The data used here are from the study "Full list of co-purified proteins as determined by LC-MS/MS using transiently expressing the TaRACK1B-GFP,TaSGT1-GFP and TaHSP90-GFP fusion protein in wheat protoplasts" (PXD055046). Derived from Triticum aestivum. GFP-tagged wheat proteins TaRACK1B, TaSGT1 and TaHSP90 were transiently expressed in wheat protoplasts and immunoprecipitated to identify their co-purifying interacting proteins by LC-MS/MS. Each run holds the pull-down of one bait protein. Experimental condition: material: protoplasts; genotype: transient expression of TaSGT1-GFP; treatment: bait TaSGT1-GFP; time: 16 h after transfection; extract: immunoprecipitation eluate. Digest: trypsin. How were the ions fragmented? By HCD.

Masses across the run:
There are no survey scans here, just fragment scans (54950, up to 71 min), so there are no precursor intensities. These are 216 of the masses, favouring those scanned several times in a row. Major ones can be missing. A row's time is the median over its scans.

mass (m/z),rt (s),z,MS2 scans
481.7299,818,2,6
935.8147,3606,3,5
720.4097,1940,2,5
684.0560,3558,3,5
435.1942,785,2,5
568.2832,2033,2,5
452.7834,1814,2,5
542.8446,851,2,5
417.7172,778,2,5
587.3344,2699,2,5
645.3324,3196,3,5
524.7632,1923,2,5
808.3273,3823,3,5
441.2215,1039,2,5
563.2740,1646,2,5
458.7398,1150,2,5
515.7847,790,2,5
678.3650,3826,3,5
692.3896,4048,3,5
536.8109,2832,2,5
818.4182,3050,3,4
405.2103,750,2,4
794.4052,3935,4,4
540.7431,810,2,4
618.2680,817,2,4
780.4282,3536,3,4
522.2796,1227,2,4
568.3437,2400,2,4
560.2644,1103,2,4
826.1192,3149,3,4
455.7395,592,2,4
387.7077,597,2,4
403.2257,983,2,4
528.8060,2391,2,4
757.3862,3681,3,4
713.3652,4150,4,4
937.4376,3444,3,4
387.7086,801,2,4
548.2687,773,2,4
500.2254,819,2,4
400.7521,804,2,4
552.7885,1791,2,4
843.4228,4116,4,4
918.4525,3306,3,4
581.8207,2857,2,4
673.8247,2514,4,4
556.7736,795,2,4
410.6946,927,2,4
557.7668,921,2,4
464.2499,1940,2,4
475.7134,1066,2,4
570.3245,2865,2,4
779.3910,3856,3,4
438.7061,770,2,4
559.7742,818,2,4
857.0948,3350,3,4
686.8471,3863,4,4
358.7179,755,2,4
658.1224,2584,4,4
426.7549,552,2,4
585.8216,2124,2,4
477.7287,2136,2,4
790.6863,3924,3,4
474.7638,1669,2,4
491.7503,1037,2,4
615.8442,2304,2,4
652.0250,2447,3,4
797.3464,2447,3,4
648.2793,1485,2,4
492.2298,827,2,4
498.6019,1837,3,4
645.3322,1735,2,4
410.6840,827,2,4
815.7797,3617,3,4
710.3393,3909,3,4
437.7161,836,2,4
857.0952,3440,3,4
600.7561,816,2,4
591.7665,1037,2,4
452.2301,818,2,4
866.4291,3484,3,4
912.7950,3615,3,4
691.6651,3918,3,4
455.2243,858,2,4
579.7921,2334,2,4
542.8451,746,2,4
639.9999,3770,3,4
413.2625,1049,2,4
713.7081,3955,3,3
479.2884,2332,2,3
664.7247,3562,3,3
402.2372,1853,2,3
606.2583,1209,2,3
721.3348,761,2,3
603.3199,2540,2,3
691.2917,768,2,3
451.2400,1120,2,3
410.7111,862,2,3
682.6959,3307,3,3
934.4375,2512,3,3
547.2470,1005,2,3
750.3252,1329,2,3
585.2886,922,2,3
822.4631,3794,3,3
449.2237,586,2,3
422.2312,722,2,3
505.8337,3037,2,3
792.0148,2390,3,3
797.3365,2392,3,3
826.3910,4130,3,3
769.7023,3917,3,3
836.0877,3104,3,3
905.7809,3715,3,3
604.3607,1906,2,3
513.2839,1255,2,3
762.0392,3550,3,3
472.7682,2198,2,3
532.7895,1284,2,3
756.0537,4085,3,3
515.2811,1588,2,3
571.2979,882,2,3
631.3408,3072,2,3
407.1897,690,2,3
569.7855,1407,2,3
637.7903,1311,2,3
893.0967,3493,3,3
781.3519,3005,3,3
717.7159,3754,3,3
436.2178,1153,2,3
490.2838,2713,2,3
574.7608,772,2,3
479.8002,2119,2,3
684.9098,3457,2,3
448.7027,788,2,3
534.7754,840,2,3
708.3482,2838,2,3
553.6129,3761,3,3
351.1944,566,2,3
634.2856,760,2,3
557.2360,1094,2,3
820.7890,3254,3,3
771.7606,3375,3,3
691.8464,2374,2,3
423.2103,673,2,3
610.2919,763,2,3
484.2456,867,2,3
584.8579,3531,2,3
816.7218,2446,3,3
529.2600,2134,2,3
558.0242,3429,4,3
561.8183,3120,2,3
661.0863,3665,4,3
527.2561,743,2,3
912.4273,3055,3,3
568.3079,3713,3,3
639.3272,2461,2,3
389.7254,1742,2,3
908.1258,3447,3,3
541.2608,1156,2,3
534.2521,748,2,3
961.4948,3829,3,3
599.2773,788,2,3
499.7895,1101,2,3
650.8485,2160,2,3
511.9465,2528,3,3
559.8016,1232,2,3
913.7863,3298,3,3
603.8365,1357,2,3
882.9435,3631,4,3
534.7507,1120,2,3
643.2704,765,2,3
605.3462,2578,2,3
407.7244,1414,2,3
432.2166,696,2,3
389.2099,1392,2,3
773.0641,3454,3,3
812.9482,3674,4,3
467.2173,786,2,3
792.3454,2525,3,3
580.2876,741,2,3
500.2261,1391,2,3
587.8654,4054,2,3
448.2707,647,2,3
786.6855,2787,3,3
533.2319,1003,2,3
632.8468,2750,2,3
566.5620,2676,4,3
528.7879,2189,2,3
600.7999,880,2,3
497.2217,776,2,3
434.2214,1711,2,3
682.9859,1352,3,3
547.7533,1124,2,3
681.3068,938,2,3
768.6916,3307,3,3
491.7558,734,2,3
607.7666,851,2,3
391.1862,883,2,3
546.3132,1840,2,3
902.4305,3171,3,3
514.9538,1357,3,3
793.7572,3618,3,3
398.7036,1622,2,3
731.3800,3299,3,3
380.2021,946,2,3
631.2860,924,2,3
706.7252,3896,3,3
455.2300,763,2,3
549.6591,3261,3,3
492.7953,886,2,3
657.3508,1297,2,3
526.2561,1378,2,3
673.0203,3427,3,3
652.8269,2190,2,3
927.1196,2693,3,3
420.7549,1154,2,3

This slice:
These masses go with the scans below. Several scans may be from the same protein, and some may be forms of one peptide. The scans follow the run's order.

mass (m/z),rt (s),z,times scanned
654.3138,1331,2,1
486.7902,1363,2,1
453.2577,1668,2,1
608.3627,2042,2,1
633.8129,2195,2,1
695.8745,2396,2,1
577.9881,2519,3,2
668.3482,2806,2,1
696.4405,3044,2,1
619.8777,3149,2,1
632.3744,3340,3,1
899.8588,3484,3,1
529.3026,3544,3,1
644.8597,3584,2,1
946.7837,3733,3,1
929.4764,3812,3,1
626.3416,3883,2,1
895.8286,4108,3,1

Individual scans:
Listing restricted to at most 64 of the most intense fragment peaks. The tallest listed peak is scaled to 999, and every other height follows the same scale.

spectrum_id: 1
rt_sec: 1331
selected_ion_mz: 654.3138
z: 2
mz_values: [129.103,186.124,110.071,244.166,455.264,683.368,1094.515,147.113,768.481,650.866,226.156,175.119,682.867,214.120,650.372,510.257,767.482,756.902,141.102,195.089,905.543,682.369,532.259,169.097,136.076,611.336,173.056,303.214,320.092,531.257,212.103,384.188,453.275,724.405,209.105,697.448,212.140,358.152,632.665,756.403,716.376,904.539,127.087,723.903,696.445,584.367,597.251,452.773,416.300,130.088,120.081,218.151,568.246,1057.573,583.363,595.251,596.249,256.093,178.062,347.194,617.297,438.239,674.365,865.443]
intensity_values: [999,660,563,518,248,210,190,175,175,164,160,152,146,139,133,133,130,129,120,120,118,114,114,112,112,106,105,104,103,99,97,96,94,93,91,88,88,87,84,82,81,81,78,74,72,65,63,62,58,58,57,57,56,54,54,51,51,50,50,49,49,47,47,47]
Sequence: NVGGDANAVYEAK
Match confidence: confident, 99%
From: Subtilisin-like protease (LOC123138516, A0A3B6PT40)
Fragment ions:
ion	m/z
y1-H2O	129.10
y1-NH3	130.09
imm(Y)	136.08
y1	147.11
a2	186.12
b2	214.12
y2	218.15
y3	347.19
y4	510.26
y8	865.44
y11	1094.52
Probable second peptide in the scan: DGM(ox)KFPDM(ox)VHALKPNPK/3 at m/z 652.99, with b2 173.06, y2 244.17, b3 320.09, y4 455.26, y5 583.36, y6 696.45, y7 767.48, y8 904.54

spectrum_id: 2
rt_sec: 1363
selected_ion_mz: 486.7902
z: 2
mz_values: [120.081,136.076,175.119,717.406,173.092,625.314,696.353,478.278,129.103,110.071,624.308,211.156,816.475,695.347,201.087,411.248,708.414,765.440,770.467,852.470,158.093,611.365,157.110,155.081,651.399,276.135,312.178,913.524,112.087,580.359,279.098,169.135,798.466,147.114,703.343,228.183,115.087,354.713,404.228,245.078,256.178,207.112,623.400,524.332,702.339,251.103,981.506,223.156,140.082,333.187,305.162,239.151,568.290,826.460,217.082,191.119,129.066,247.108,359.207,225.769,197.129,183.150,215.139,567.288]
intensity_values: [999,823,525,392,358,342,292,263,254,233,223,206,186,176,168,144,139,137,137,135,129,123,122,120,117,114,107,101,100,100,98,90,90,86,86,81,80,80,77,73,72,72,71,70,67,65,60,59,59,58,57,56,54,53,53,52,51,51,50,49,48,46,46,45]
Sequence: RVPLNAFR
Match confidence: confident, 99%
From: DNA gyrase subunit A, chloroplastic/mitochondrial (A0A3B6KS89)
Fragment ions:
ion	m/z
imm(R-NH3)	112.09
imm(F)	120.08
y1-H2O	157.11
y1-NH3	158.09
y1	175.12
a2	228.18
b2-NH3	239.15
b2	256.18
y2-NH3	305.16
y6++	359.21
precursor-NH3++	478.28
b5	580.36
a6	623.40
b6	651.40
y6	717.41
a7	770.47
b7	798.47
y7	816.48
Probable second peptide in the scan: AEYDESGPSIVHR/3 at m/z 487.23, with b2 201.09, y2 312.18, y3 411.25, y4 524.33, y5 611.37, y6 708.41, y7 765.44, y8 852.47

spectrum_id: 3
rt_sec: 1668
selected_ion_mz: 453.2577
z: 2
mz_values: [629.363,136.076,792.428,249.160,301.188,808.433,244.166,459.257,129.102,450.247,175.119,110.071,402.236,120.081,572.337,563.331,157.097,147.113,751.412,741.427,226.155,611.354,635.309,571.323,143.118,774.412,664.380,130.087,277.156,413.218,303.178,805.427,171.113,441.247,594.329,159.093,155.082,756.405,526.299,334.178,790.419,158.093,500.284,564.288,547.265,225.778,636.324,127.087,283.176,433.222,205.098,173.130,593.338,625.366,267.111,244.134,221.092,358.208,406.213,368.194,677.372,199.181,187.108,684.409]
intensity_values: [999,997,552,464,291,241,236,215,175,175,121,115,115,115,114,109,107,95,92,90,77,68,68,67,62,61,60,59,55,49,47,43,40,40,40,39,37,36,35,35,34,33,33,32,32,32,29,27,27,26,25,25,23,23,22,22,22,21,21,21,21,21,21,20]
Sequence: IYGLGTGPK
Match confidence: confident, 99%
From: Uncharacterized protein (LOC123168527, A0A3B6TCF4)
Fragment ions:
ion	m/z
GP-CO internal	127.09
y1-H2O	129.10
y1-NH3	130.09
imm(Y)	136.08
GL-CO internal	143.12
y1	147.11
GP internal	155.08
GL internal	171.11
YG internal	221.09
y2-H2O	226.16
y2	244.17
a2	249.16
b2	277.16
y3-H2O	283.18
y3	301.19
b3	334.18
y4	402.24
y5-H2O	441.25
y5	459.26
y6	572.34
y7-H2O	611.35
y7	629.36
y8-H2O	774.41
y8	792.43

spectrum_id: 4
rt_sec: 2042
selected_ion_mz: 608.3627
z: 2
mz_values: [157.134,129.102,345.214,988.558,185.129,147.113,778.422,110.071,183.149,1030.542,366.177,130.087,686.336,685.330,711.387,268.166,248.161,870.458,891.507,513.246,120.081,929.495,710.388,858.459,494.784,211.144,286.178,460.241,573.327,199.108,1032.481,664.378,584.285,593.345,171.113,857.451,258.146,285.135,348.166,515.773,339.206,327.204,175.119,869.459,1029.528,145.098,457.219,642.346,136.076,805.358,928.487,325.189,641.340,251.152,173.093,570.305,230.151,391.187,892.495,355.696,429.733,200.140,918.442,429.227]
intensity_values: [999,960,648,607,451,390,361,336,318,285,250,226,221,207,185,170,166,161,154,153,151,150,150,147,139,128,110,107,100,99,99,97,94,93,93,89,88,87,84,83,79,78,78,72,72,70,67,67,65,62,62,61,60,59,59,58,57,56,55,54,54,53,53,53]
Sequence: KVPLNAFASIR
Match confidence: confident, 99%
From: DNA gyrase subunit A, chloroplastic/mitochondrial (A0A3B6KS89)
Fragment ions:
ion	m/z
imm(F)	120.08
y1	175.12
b2-NH3	211.14
b5-NH3++	268.17
y9++	494.78
y5	593.35
y6	664.38
y7	778.42
y8	891.51
y9	988.56

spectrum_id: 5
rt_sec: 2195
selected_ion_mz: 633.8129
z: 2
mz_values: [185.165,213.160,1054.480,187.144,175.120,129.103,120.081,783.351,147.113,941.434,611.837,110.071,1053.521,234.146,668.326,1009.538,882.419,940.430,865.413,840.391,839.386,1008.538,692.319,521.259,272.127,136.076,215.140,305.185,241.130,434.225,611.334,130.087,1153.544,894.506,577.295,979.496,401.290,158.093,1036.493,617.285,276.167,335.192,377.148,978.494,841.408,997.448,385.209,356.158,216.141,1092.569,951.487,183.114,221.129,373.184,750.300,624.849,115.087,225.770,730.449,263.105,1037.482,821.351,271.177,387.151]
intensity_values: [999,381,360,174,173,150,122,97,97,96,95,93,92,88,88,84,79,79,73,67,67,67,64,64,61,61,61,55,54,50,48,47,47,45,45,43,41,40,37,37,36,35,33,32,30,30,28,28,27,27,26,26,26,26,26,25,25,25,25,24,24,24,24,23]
Sequence: LVGDVDFSEASK
Match confidence: confident, 99%
From: Uncharacterized protein (LOC123191382, A0A3B5XVP1)
Fragment ions:
ion	m/z
imm(F)	120.08
y1-H2O	129.10
y1-NH3	130.09
y1	147.11
a2	185.17
b2	213.16
y2	234.15
DF internal	263.11
VGD internal	272.13
y3	305.19
b4	385.21
GDVD internal	387.15
y4	434.23
y5	521.26
y6	668.33
y7	783.35
y8	882.42
y9	997.45
y10	1054.48
y11	1153.54

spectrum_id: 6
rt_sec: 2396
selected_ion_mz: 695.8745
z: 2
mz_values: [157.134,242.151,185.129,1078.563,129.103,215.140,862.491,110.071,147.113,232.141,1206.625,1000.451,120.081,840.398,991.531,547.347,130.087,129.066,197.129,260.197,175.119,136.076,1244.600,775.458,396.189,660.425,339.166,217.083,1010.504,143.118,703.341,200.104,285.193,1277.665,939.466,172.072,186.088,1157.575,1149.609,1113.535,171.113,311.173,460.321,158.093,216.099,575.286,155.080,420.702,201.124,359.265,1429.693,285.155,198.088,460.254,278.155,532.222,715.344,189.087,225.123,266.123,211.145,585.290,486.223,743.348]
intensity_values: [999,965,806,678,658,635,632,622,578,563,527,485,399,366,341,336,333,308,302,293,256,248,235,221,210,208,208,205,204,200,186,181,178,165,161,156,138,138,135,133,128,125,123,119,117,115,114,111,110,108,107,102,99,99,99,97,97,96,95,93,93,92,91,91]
Sequence: LAGASESDISTVLK
Match confidence: confident, 99%
From: PB1 domain-containing protein (CFC21_065411, A0A9R1KLC2)
Fragment ions:
ion	m/z
AG internal	129.07
y1-H2O	129.10
y1-NH3	130.09
y1	147.11
a2	157.13
b2	185.13
ST internal	189.09
GAS-H2O internal	198.09
AGA internal	200.10
IS internal	201.12
GAS internal	216.10
SE internal	217.08
b3	242.15
y2	260.20
y3	359.27
y5	547.35
y6	660.43
y7	775.46
y8	862.49
y9	991.53
y10	1078.56
b12-H2O	1113.54
y11	1149.61
y12	1206.63
y13	1277.67
Probable second peptide in the scan: EINGAGINASFAVHQDIDGR/3 at m/z 695.34, with y1 175.12, y2 232.14, y4 460.25, y6 703.34, y7 840.40, y8 939.47, y9 1010.50, y10 1157.58, y11 1244.60, y13 1429.69

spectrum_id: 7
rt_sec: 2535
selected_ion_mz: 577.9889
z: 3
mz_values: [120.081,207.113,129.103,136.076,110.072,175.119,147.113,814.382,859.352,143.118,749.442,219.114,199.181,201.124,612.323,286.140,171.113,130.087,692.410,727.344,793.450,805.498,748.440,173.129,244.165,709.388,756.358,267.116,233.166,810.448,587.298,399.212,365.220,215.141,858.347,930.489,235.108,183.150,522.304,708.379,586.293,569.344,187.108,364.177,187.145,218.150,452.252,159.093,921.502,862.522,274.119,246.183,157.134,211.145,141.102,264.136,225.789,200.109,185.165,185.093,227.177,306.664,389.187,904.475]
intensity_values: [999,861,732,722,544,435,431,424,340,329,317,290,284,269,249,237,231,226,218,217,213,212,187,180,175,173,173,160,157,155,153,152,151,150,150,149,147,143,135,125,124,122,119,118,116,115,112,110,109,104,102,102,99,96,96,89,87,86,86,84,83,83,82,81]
Sequence: GTLHLIGLLSDGGVHSR
Match confidence: confident, 99%
Fragment ions:
ion	m/z
imm(H)	110.07
y1	175.12
y3++	200.11
a3	244.17
y6++	306.66
y7++	364.18
y3	399.21
b5	522.30
y6	612.32
b7	692.41
y7	727.34
b8	805.50
y8	814.38

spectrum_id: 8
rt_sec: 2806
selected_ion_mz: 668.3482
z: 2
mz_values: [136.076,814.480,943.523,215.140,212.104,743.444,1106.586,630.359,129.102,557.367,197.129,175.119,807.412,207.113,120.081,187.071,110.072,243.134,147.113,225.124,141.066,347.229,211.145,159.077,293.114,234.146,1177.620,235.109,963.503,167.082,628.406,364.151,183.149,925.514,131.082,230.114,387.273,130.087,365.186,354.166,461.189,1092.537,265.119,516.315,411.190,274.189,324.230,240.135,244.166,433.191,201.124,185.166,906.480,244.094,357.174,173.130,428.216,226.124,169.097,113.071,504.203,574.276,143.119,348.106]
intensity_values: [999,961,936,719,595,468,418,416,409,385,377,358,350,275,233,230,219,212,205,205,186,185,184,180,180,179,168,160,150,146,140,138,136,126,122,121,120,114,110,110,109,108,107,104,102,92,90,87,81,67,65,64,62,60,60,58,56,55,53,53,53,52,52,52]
Sequence: ASAYEALNEIVR
Match confidence: confident, 99%
From: a variant or close relative of Importin N-terminal domain-containing protein (A0A3B6MM85)
Fragment ions:
ion	m/z
a2	131.08
imm(Y)	136.08
b2-H2O	141.07
b2	159.08
y1	175.12
AY-CO internal	207.11
b3-H2O	212.10
EI-CO internal	215.14
EI-H2O internal	225.12
b3	230.11
AY internal	235.11
EI internal	243.13
NE internal	244.09
YE-CO internal	265.12
y2	274.19
YE internal	293.11
AYE internal	364.15
y3	387.27
EALN internal	428.22
y4	516.32
y5	630.36
y6	743.44
y7	814.48
y8-H2O	925.51
y8	943.52
y9	1106.59
y10	1177.62

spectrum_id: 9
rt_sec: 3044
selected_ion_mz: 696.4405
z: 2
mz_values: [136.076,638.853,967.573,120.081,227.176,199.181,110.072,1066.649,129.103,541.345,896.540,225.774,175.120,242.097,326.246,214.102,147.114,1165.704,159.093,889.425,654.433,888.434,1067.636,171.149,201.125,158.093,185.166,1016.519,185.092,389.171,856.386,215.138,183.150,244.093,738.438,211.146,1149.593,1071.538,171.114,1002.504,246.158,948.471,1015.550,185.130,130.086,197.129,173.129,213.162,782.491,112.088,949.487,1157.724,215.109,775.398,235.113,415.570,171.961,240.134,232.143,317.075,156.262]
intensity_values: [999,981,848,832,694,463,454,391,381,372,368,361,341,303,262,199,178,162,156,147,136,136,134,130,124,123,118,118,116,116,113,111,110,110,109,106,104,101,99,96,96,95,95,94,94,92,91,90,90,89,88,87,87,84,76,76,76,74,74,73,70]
Sequence: LIVVANQLPVVAR
Match confidence: confident, 99%
From: alpha,alpha-trehalose-phosphate synthase (UDP-forming) (CFC21_013154, A0A9R1DS52)
Fragment ions:
ion	m/z
imm(R-NH3)	112.09
y1-NH3	158.09
y1	175.12
a2	199.18
b2	227.18
y2	246.16
b3	326.25
y5	541.35
y6	654.43
y7	782.49
y8	896.54
y9	967.57
y10	1066.65
y11	1165.70

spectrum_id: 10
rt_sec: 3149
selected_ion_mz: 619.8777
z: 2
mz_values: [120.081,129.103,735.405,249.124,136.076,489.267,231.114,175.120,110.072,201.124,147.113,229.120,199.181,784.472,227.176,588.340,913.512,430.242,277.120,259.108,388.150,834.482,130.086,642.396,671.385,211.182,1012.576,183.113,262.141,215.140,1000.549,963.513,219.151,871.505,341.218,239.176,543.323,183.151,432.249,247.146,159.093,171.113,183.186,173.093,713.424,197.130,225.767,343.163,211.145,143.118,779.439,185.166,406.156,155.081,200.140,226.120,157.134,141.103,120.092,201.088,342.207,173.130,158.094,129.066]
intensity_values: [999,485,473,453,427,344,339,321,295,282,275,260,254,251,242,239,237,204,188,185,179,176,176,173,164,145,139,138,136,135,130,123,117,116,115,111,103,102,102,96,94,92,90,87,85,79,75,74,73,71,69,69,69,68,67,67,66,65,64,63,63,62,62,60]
Sequence: LLVEIQIPSAR
Match confidence: confident, 98%
From: Uncharacterized protein (LOC123168527, A0A3B6TCF4)
Fragment ions:
ion	m/z
y1-NH3	158.09
y1	175.12
a2	199.18
b2	227.18
y4	430.24
y5	543.32
y6	671.39
y7	784.47
y8	913.51
y9	1012.58

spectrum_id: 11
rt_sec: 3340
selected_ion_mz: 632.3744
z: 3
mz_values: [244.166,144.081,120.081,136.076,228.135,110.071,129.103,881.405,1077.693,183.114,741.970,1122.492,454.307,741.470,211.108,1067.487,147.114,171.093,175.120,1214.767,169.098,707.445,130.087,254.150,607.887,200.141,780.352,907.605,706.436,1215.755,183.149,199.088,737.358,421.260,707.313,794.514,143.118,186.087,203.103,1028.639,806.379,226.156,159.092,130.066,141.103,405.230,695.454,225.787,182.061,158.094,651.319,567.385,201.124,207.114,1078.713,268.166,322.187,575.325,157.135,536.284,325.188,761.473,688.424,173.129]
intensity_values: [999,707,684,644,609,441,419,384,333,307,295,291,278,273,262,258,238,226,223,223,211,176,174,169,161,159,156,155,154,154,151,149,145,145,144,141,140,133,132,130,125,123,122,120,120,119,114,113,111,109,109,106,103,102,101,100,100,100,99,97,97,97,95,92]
Sequence: LNADPAVHGILVQLPLPK
Match confidence: confident, 99%
From: Uncharacterized protein (LOC123191382, A0A3B5XVP1)
Fragment ions:
ion	m/z
imm(H)	110.07
y1-H2O	129.10
y1-NH3	130.09
y1	147.11
a2	200.14
b2-NH3	211.11
y2-H2O	226.16
b2	228.14
y2	244.17
PAV internal	268.17
HGIL internal	421.26
y4	454.31
y5	567.39
y11++	607.89
y6	695.45
y14++	741.47
y14++ 13C	741.97
y7	794.51
y8	907.61
y10	1077.69
y11	1214.77

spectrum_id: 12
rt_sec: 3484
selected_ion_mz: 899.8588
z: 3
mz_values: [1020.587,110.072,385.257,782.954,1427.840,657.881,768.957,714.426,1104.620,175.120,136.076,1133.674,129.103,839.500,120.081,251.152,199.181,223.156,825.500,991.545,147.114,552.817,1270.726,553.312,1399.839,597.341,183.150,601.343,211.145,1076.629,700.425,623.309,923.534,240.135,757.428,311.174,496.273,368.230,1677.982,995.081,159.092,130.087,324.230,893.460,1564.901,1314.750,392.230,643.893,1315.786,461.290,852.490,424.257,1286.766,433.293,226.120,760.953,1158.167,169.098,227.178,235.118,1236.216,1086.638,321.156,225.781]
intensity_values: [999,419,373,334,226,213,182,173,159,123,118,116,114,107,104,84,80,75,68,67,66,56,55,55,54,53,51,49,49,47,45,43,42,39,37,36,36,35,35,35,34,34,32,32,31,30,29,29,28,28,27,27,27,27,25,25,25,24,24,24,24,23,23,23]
Sequence: LIDTASRPHLPLLHLPAAALPDPLR
Match confidence: confident, 99%
From: Uncharacterized protein (LOC123103626, A0A3B6KG45)
Fragment ions:
ion	m/z
imm(H)	110.07
PA internal	169.10
y1	175.12
LP-CO internal	183.15
a2	199.18
LP internal	211.15
HL-CO internal	223.16
b2	227.18
PH internal	235.12
PAA internal	240.14
HL internal	251.15
PAAA internal	311.17
LPL internal	324.23
y3-NH3	368.23
y3	385.26
PAAAL internal	424.26
HLPL internal	461.29
b9++	496.27
b10++	552.82
y5	597.34
b11++	601.34
b12++	657.88
b13++	714.43
b7	757.43
b14++	782.95
b15++	839.50
y8	852.49
y9	923.53
b9	991.55
y10	1020.59
a10	1076.63
b10	1104.62
y11	1133.67
y23++	1236.22
y12	1270.73
a12	1286.77
b12	1314.75
a13	1399.84
b13	1427.84
b14	1564.90
b15	1677.98

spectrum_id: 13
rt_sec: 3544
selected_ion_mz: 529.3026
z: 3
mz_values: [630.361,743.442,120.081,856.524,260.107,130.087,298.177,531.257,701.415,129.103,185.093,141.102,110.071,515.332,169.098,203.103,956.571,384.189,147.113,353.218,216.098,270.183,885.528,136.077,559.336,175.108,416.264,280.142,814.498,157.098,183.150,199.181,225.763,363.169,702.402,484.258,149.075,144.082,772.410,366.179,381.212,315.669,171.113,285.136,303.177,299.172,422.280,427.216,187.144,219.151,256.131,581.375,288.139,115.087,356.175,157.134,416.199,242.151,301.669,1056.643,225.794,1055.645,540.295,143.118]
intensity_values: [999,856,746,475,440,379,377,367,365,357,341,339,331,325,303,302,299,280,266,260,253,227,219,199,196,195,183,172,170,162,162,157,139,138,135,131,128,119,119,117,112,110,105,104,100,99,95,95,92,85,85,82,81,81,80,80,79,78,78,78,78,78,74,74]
Sequence: unknown

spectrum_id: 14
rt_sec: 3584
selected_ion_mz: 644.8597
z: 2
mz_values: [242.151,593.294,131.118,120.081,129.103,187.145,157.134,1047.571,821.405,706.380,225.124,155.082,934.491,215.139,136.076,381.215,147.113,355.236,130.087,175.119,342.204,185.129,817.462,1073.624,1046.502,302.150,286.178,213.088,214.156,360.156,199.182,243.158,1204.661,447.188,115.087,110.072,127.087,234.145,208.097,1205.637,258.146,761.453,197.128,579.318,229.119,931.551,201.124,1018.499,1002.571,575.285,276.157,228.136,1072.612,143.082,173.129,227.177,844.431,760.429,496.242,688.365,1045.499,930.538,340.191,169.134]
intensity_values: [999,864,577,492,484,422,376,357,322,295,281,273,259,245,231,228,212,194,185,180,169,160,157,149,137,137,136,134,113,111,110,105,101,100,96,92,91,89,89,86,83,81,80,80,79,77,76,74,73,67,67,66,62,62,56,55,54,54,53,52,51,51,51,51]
Sequence: IQLIDLPDFSK
Match confidence: confident, 99%
From: Uncharacterized protein (LOC123168527, A0A3B6TCF4)
Fragment ions:
ion	m/z
imm(F)	120.08
y1-H2O	129.10
y1-NH3	130.09
y1	147.11
LI-CO internal	199.18
ID-CO internal	201.12
PD internal	213.09
a2	214.16
b2-NH3	225.12
LI internal	227.18
ID internal	229.12
y2	234.15
b2	242.15
LID internal	342.20
b3	355.24
PDF internal	360.16
y3	381.22
PDFS internal	447.19
y4	496.24
y5-H2O	575.29
y10-H2O++	579.32
y5	593.29
y6-H2O	688.37
y6	706.38
y7	821.41
y8	934.49
y9	1047.57

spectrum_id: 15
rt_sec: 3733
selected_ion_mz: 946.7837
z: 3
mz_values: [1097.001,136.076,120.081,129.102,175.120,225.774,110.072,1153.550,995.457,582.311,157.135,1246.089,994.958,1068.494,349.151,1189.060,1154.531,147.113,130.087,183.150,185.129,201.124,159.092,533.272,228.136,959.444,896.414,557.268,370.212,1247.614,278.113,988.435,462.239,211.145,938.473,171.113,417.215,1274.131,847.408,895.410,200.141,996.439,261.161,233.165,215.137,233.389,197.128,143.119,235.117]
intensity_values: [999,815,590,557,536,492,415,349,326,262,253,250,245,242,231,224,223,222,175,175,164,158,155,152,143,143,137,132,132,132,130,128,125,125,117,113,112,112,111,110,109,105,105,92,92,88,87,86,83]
Sequence: ALYNALGFAQVNFSNDMERDYIMR
Match confidence: confident, 99%
From: Importin N-terminal domain-containing protein (A0A3B6MM85)
Fragment ions:
ion	m/z
imm(F)	120.08
imm(Y)	136.08
LG-CO internal	143.12
a2	157.14
LG internal	171.11
y1	175.12
b2	185.13
QV-CO internal	200.14
QV internal	228.14
YN internal	278.11
YNA internal	349.15
b4	462.24
b5	533.27
y8++	557.27
y4	582.31
y14++	895.41
y15++	959.44
y16++	994.96
y16++ 13C	995.46
y17++	1068.49
y18++	1097.00
y19++	1153.55
y20++	1189.06
y21++	1246.09

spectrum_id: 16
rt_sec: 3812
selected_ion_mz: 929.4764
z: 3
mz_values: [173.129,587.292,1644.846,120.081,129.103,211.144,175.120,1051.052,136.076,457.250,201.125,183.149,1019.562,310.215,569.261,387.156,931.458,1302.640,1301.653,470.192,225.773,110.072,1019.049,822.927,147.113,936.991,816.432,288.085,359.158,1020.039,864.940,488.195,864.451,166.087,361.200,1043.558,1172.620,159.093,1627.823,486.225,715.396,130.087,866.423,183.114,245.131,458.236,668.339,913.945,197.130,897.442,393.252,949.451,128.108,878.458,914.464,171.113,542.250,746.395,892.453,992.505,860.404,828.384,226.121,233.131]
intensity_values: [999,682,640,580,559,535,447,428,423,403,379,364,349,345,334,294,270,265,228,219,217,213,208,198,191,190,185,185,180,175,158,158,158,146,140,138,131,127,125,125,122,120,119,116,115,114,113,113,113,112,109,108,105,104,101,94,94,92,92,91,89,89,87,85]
Sequence: TVGDDVVPLVM(ox)PFVEENITKPEWR
Match confidence: confident, 99%
From: Importin N-terminal domain-containing protein (A0A3B6MM85)
Fragment ions:
ion	m/z
imm(F)	120.08
imm(W)	159.09
a2	173.13
y1	175.12
b2-H2O	183.11
PL-CO internal	183.15
VP internal	197.13
b2	201.13
PL internal	211.14
PF internal	245.13
GDD internal	288.09
VPL internal	310.22
y2	361.20
VGDD internal	387.16
PLVM(ox) internal	457.25
b5-H2O	470.19
EENI internal	486.23
b5	488.20
b6-H2O	569.26
y4	587.29
b7-H2O	668.34
y5	715.40
y6	816.43
y13++	822.93
b9-H2O	878.46
y15-H2O++	936.99
y17-CH4SO++	1019.05
y8	1043.56
y17++	1051.05
y9	1172.62
y10	1301.65
y13-NH3	1627.82
y13	1644.85

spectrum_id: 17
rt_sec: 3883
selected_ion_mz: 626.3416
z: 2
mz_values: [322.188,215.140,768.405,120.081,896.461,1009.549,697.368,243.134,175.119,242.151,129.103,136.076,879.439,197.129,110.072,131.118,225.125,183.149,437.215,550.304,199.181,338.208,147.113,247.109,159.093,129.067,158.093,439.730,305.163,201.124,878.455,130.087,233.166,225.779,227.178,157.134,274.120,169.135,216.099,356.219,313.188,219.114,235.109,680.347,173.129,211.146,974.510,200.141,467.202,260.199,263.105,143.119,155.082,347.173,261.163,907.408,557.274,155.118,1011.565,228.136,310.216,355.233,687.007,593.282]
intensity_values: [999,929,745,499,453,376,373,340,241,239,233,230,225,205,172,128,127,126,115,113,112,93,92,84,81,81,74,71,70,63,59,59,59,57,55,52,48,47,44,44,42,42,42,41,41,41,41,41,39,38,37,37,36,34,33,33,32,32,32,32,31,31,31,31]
Sequence: EILQAFLDFR
Match confidence: confident, 98%
From: DNA gyrase subunit A, chloroplastic/mitochondrial (A0A3B6KS89)
Fragment ions:
ion	m/z
imm(F)	120.08
y1-NH3	158.09
y1	175.12
IL-CO internal	199.18
a2	215.14
AF internal	219.11
b2-H2O	225.13
IL internal	227.18
FL-CO internal	233.17
DF-CO internal	235.11
LQ internal	242.15
b2	243.13
FL internal	261.16
DF internal	263.11
y2-NH3	305.16
LQA internal	313.19
y2	322.19
b3-H2O	338.21
QAF internal	347.17
ILQ internal	355.23
b3	356.22
y3	437.22
y7-H2O++	439.73
y4	550.30
y5-NH3	680.35
y5	697.37
y6	768.41
y7-H2O	878.46
y7-NH3	879.44
y7	896.46
y8	1009.55

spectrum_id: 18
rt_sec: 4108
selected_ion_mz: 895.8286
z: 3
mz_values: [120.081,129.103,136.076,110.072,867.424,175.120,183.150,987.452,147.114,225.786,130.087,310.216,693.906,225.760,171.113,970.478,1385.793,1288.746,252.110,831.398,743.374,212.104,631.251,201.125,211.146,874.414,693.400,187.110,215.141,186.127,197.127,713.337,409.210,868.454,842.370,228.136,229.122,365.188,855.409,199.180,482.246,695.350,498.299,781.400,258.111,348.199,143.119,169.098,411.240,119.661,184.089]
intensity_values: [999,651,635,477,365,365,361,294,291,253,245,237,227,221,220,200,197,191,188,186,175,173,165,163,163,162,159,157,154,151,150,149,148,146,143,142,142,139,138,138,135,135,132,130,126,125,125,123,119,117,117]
Sequence: unknown

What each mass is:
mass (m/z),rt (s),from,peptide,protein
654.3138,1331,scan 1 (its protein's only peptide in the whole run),NVGGDANAVYEAK,Subtilisin-like protease (A0A3B6PT40) (rests on one peptide)
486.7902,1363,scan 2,RVPLNAFR,"DNA gyrase subunit A, chloroplastic/mitochondrial (A0A3B6KS89)"
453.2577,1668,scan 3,IYGLGTGPK,Uncharacterized protein (A0A3B6TCF4)
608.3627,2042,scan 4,KVPLNAFASIR,"DNA gyrase subunit A, chloroplastic/mitochondrial (A0A3B6KS89)"
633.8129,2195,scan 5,LVGDVDFSEASK,Uncharacterized protein (A0A3B5XVP1)
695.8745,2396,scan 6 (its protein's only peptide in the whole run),LAGASESDISTVLK,PB1 domain-containing protein (A0A9R1KLC2) (rests on one peptide)
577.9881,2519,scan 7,GTLHLIGLLSDGGVHSR,-
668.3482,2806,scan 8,ASAYEALNEIVR,a variant or close relative of Importin N-terminal domain-containing protein (A0A3B6MM85)
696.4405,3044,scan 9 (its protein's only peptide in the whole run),LIVVANQLPVVAR,"alpha,alpha-trehalose-phosphate synthase (UDP-forming) (A0A9R1DS52) (rests on one peptide)"
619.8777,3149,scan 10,LLVEIQIPSAR,Uncharacterized protein (A0A3B6TCF4)
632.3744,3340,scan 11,LNADPAVHGILVQLPLPK,Uncharacterized protein (A0A3B5XVP1)
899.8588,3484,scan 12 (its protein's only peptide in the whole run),LIDTASRPHLPLLHLPAAALPDPLR,Uncharacterized protein (A0A3B6KG45) (rests on one peptide)
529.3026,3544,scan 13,no label,-
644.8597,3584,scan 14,IQLIDLPDFSK,Uncharacterized protein (A0A3B6TCF4)
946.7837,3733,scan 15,ALYNALGFAQVNFSNDMERDYIMR,Importin N-terminal domain-containing protein (A0A3B6MM85)
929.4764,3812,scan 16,TVGDDVVPLVM(ox)PFVEENITKPEWR,Importin N-terminal domain-containing protein (A0A3B6MM85)
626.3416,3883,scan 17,EILQAFLDFR,"DNA gyrase subunit A, chloroplastic/mitochondrial (A0A3B6KS89)"
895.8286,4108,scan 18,no label,-

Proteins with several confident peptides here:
- Scans 2, 4 and 17: 3 peptides of DNA gyrase subunit A, chloroplastic/mitochondrial (A0A3B6KS89). These scans cover residues 446-455, 721-731 and 836-843 of its 937 residues.
- Scans 3, 10 and 14: 3 peptides of Uncharacterized protein (LOC123168527, A0A3B6TCF4). These scans cover residues 135-145, 248-256 and 320-330 of its 333 residues.
- Scans 5 and 11: 2 peptides of Uncharacterized protein (LOC123191382, A0A3B5XVP1). These scans cover residues 117-134 and 279-290 of its 324 residues.
- Scans 8, 15 and 16: 3 peptides of Importin N-terminal domain-containing protein (A0A3B6MM85) or of its close relatives.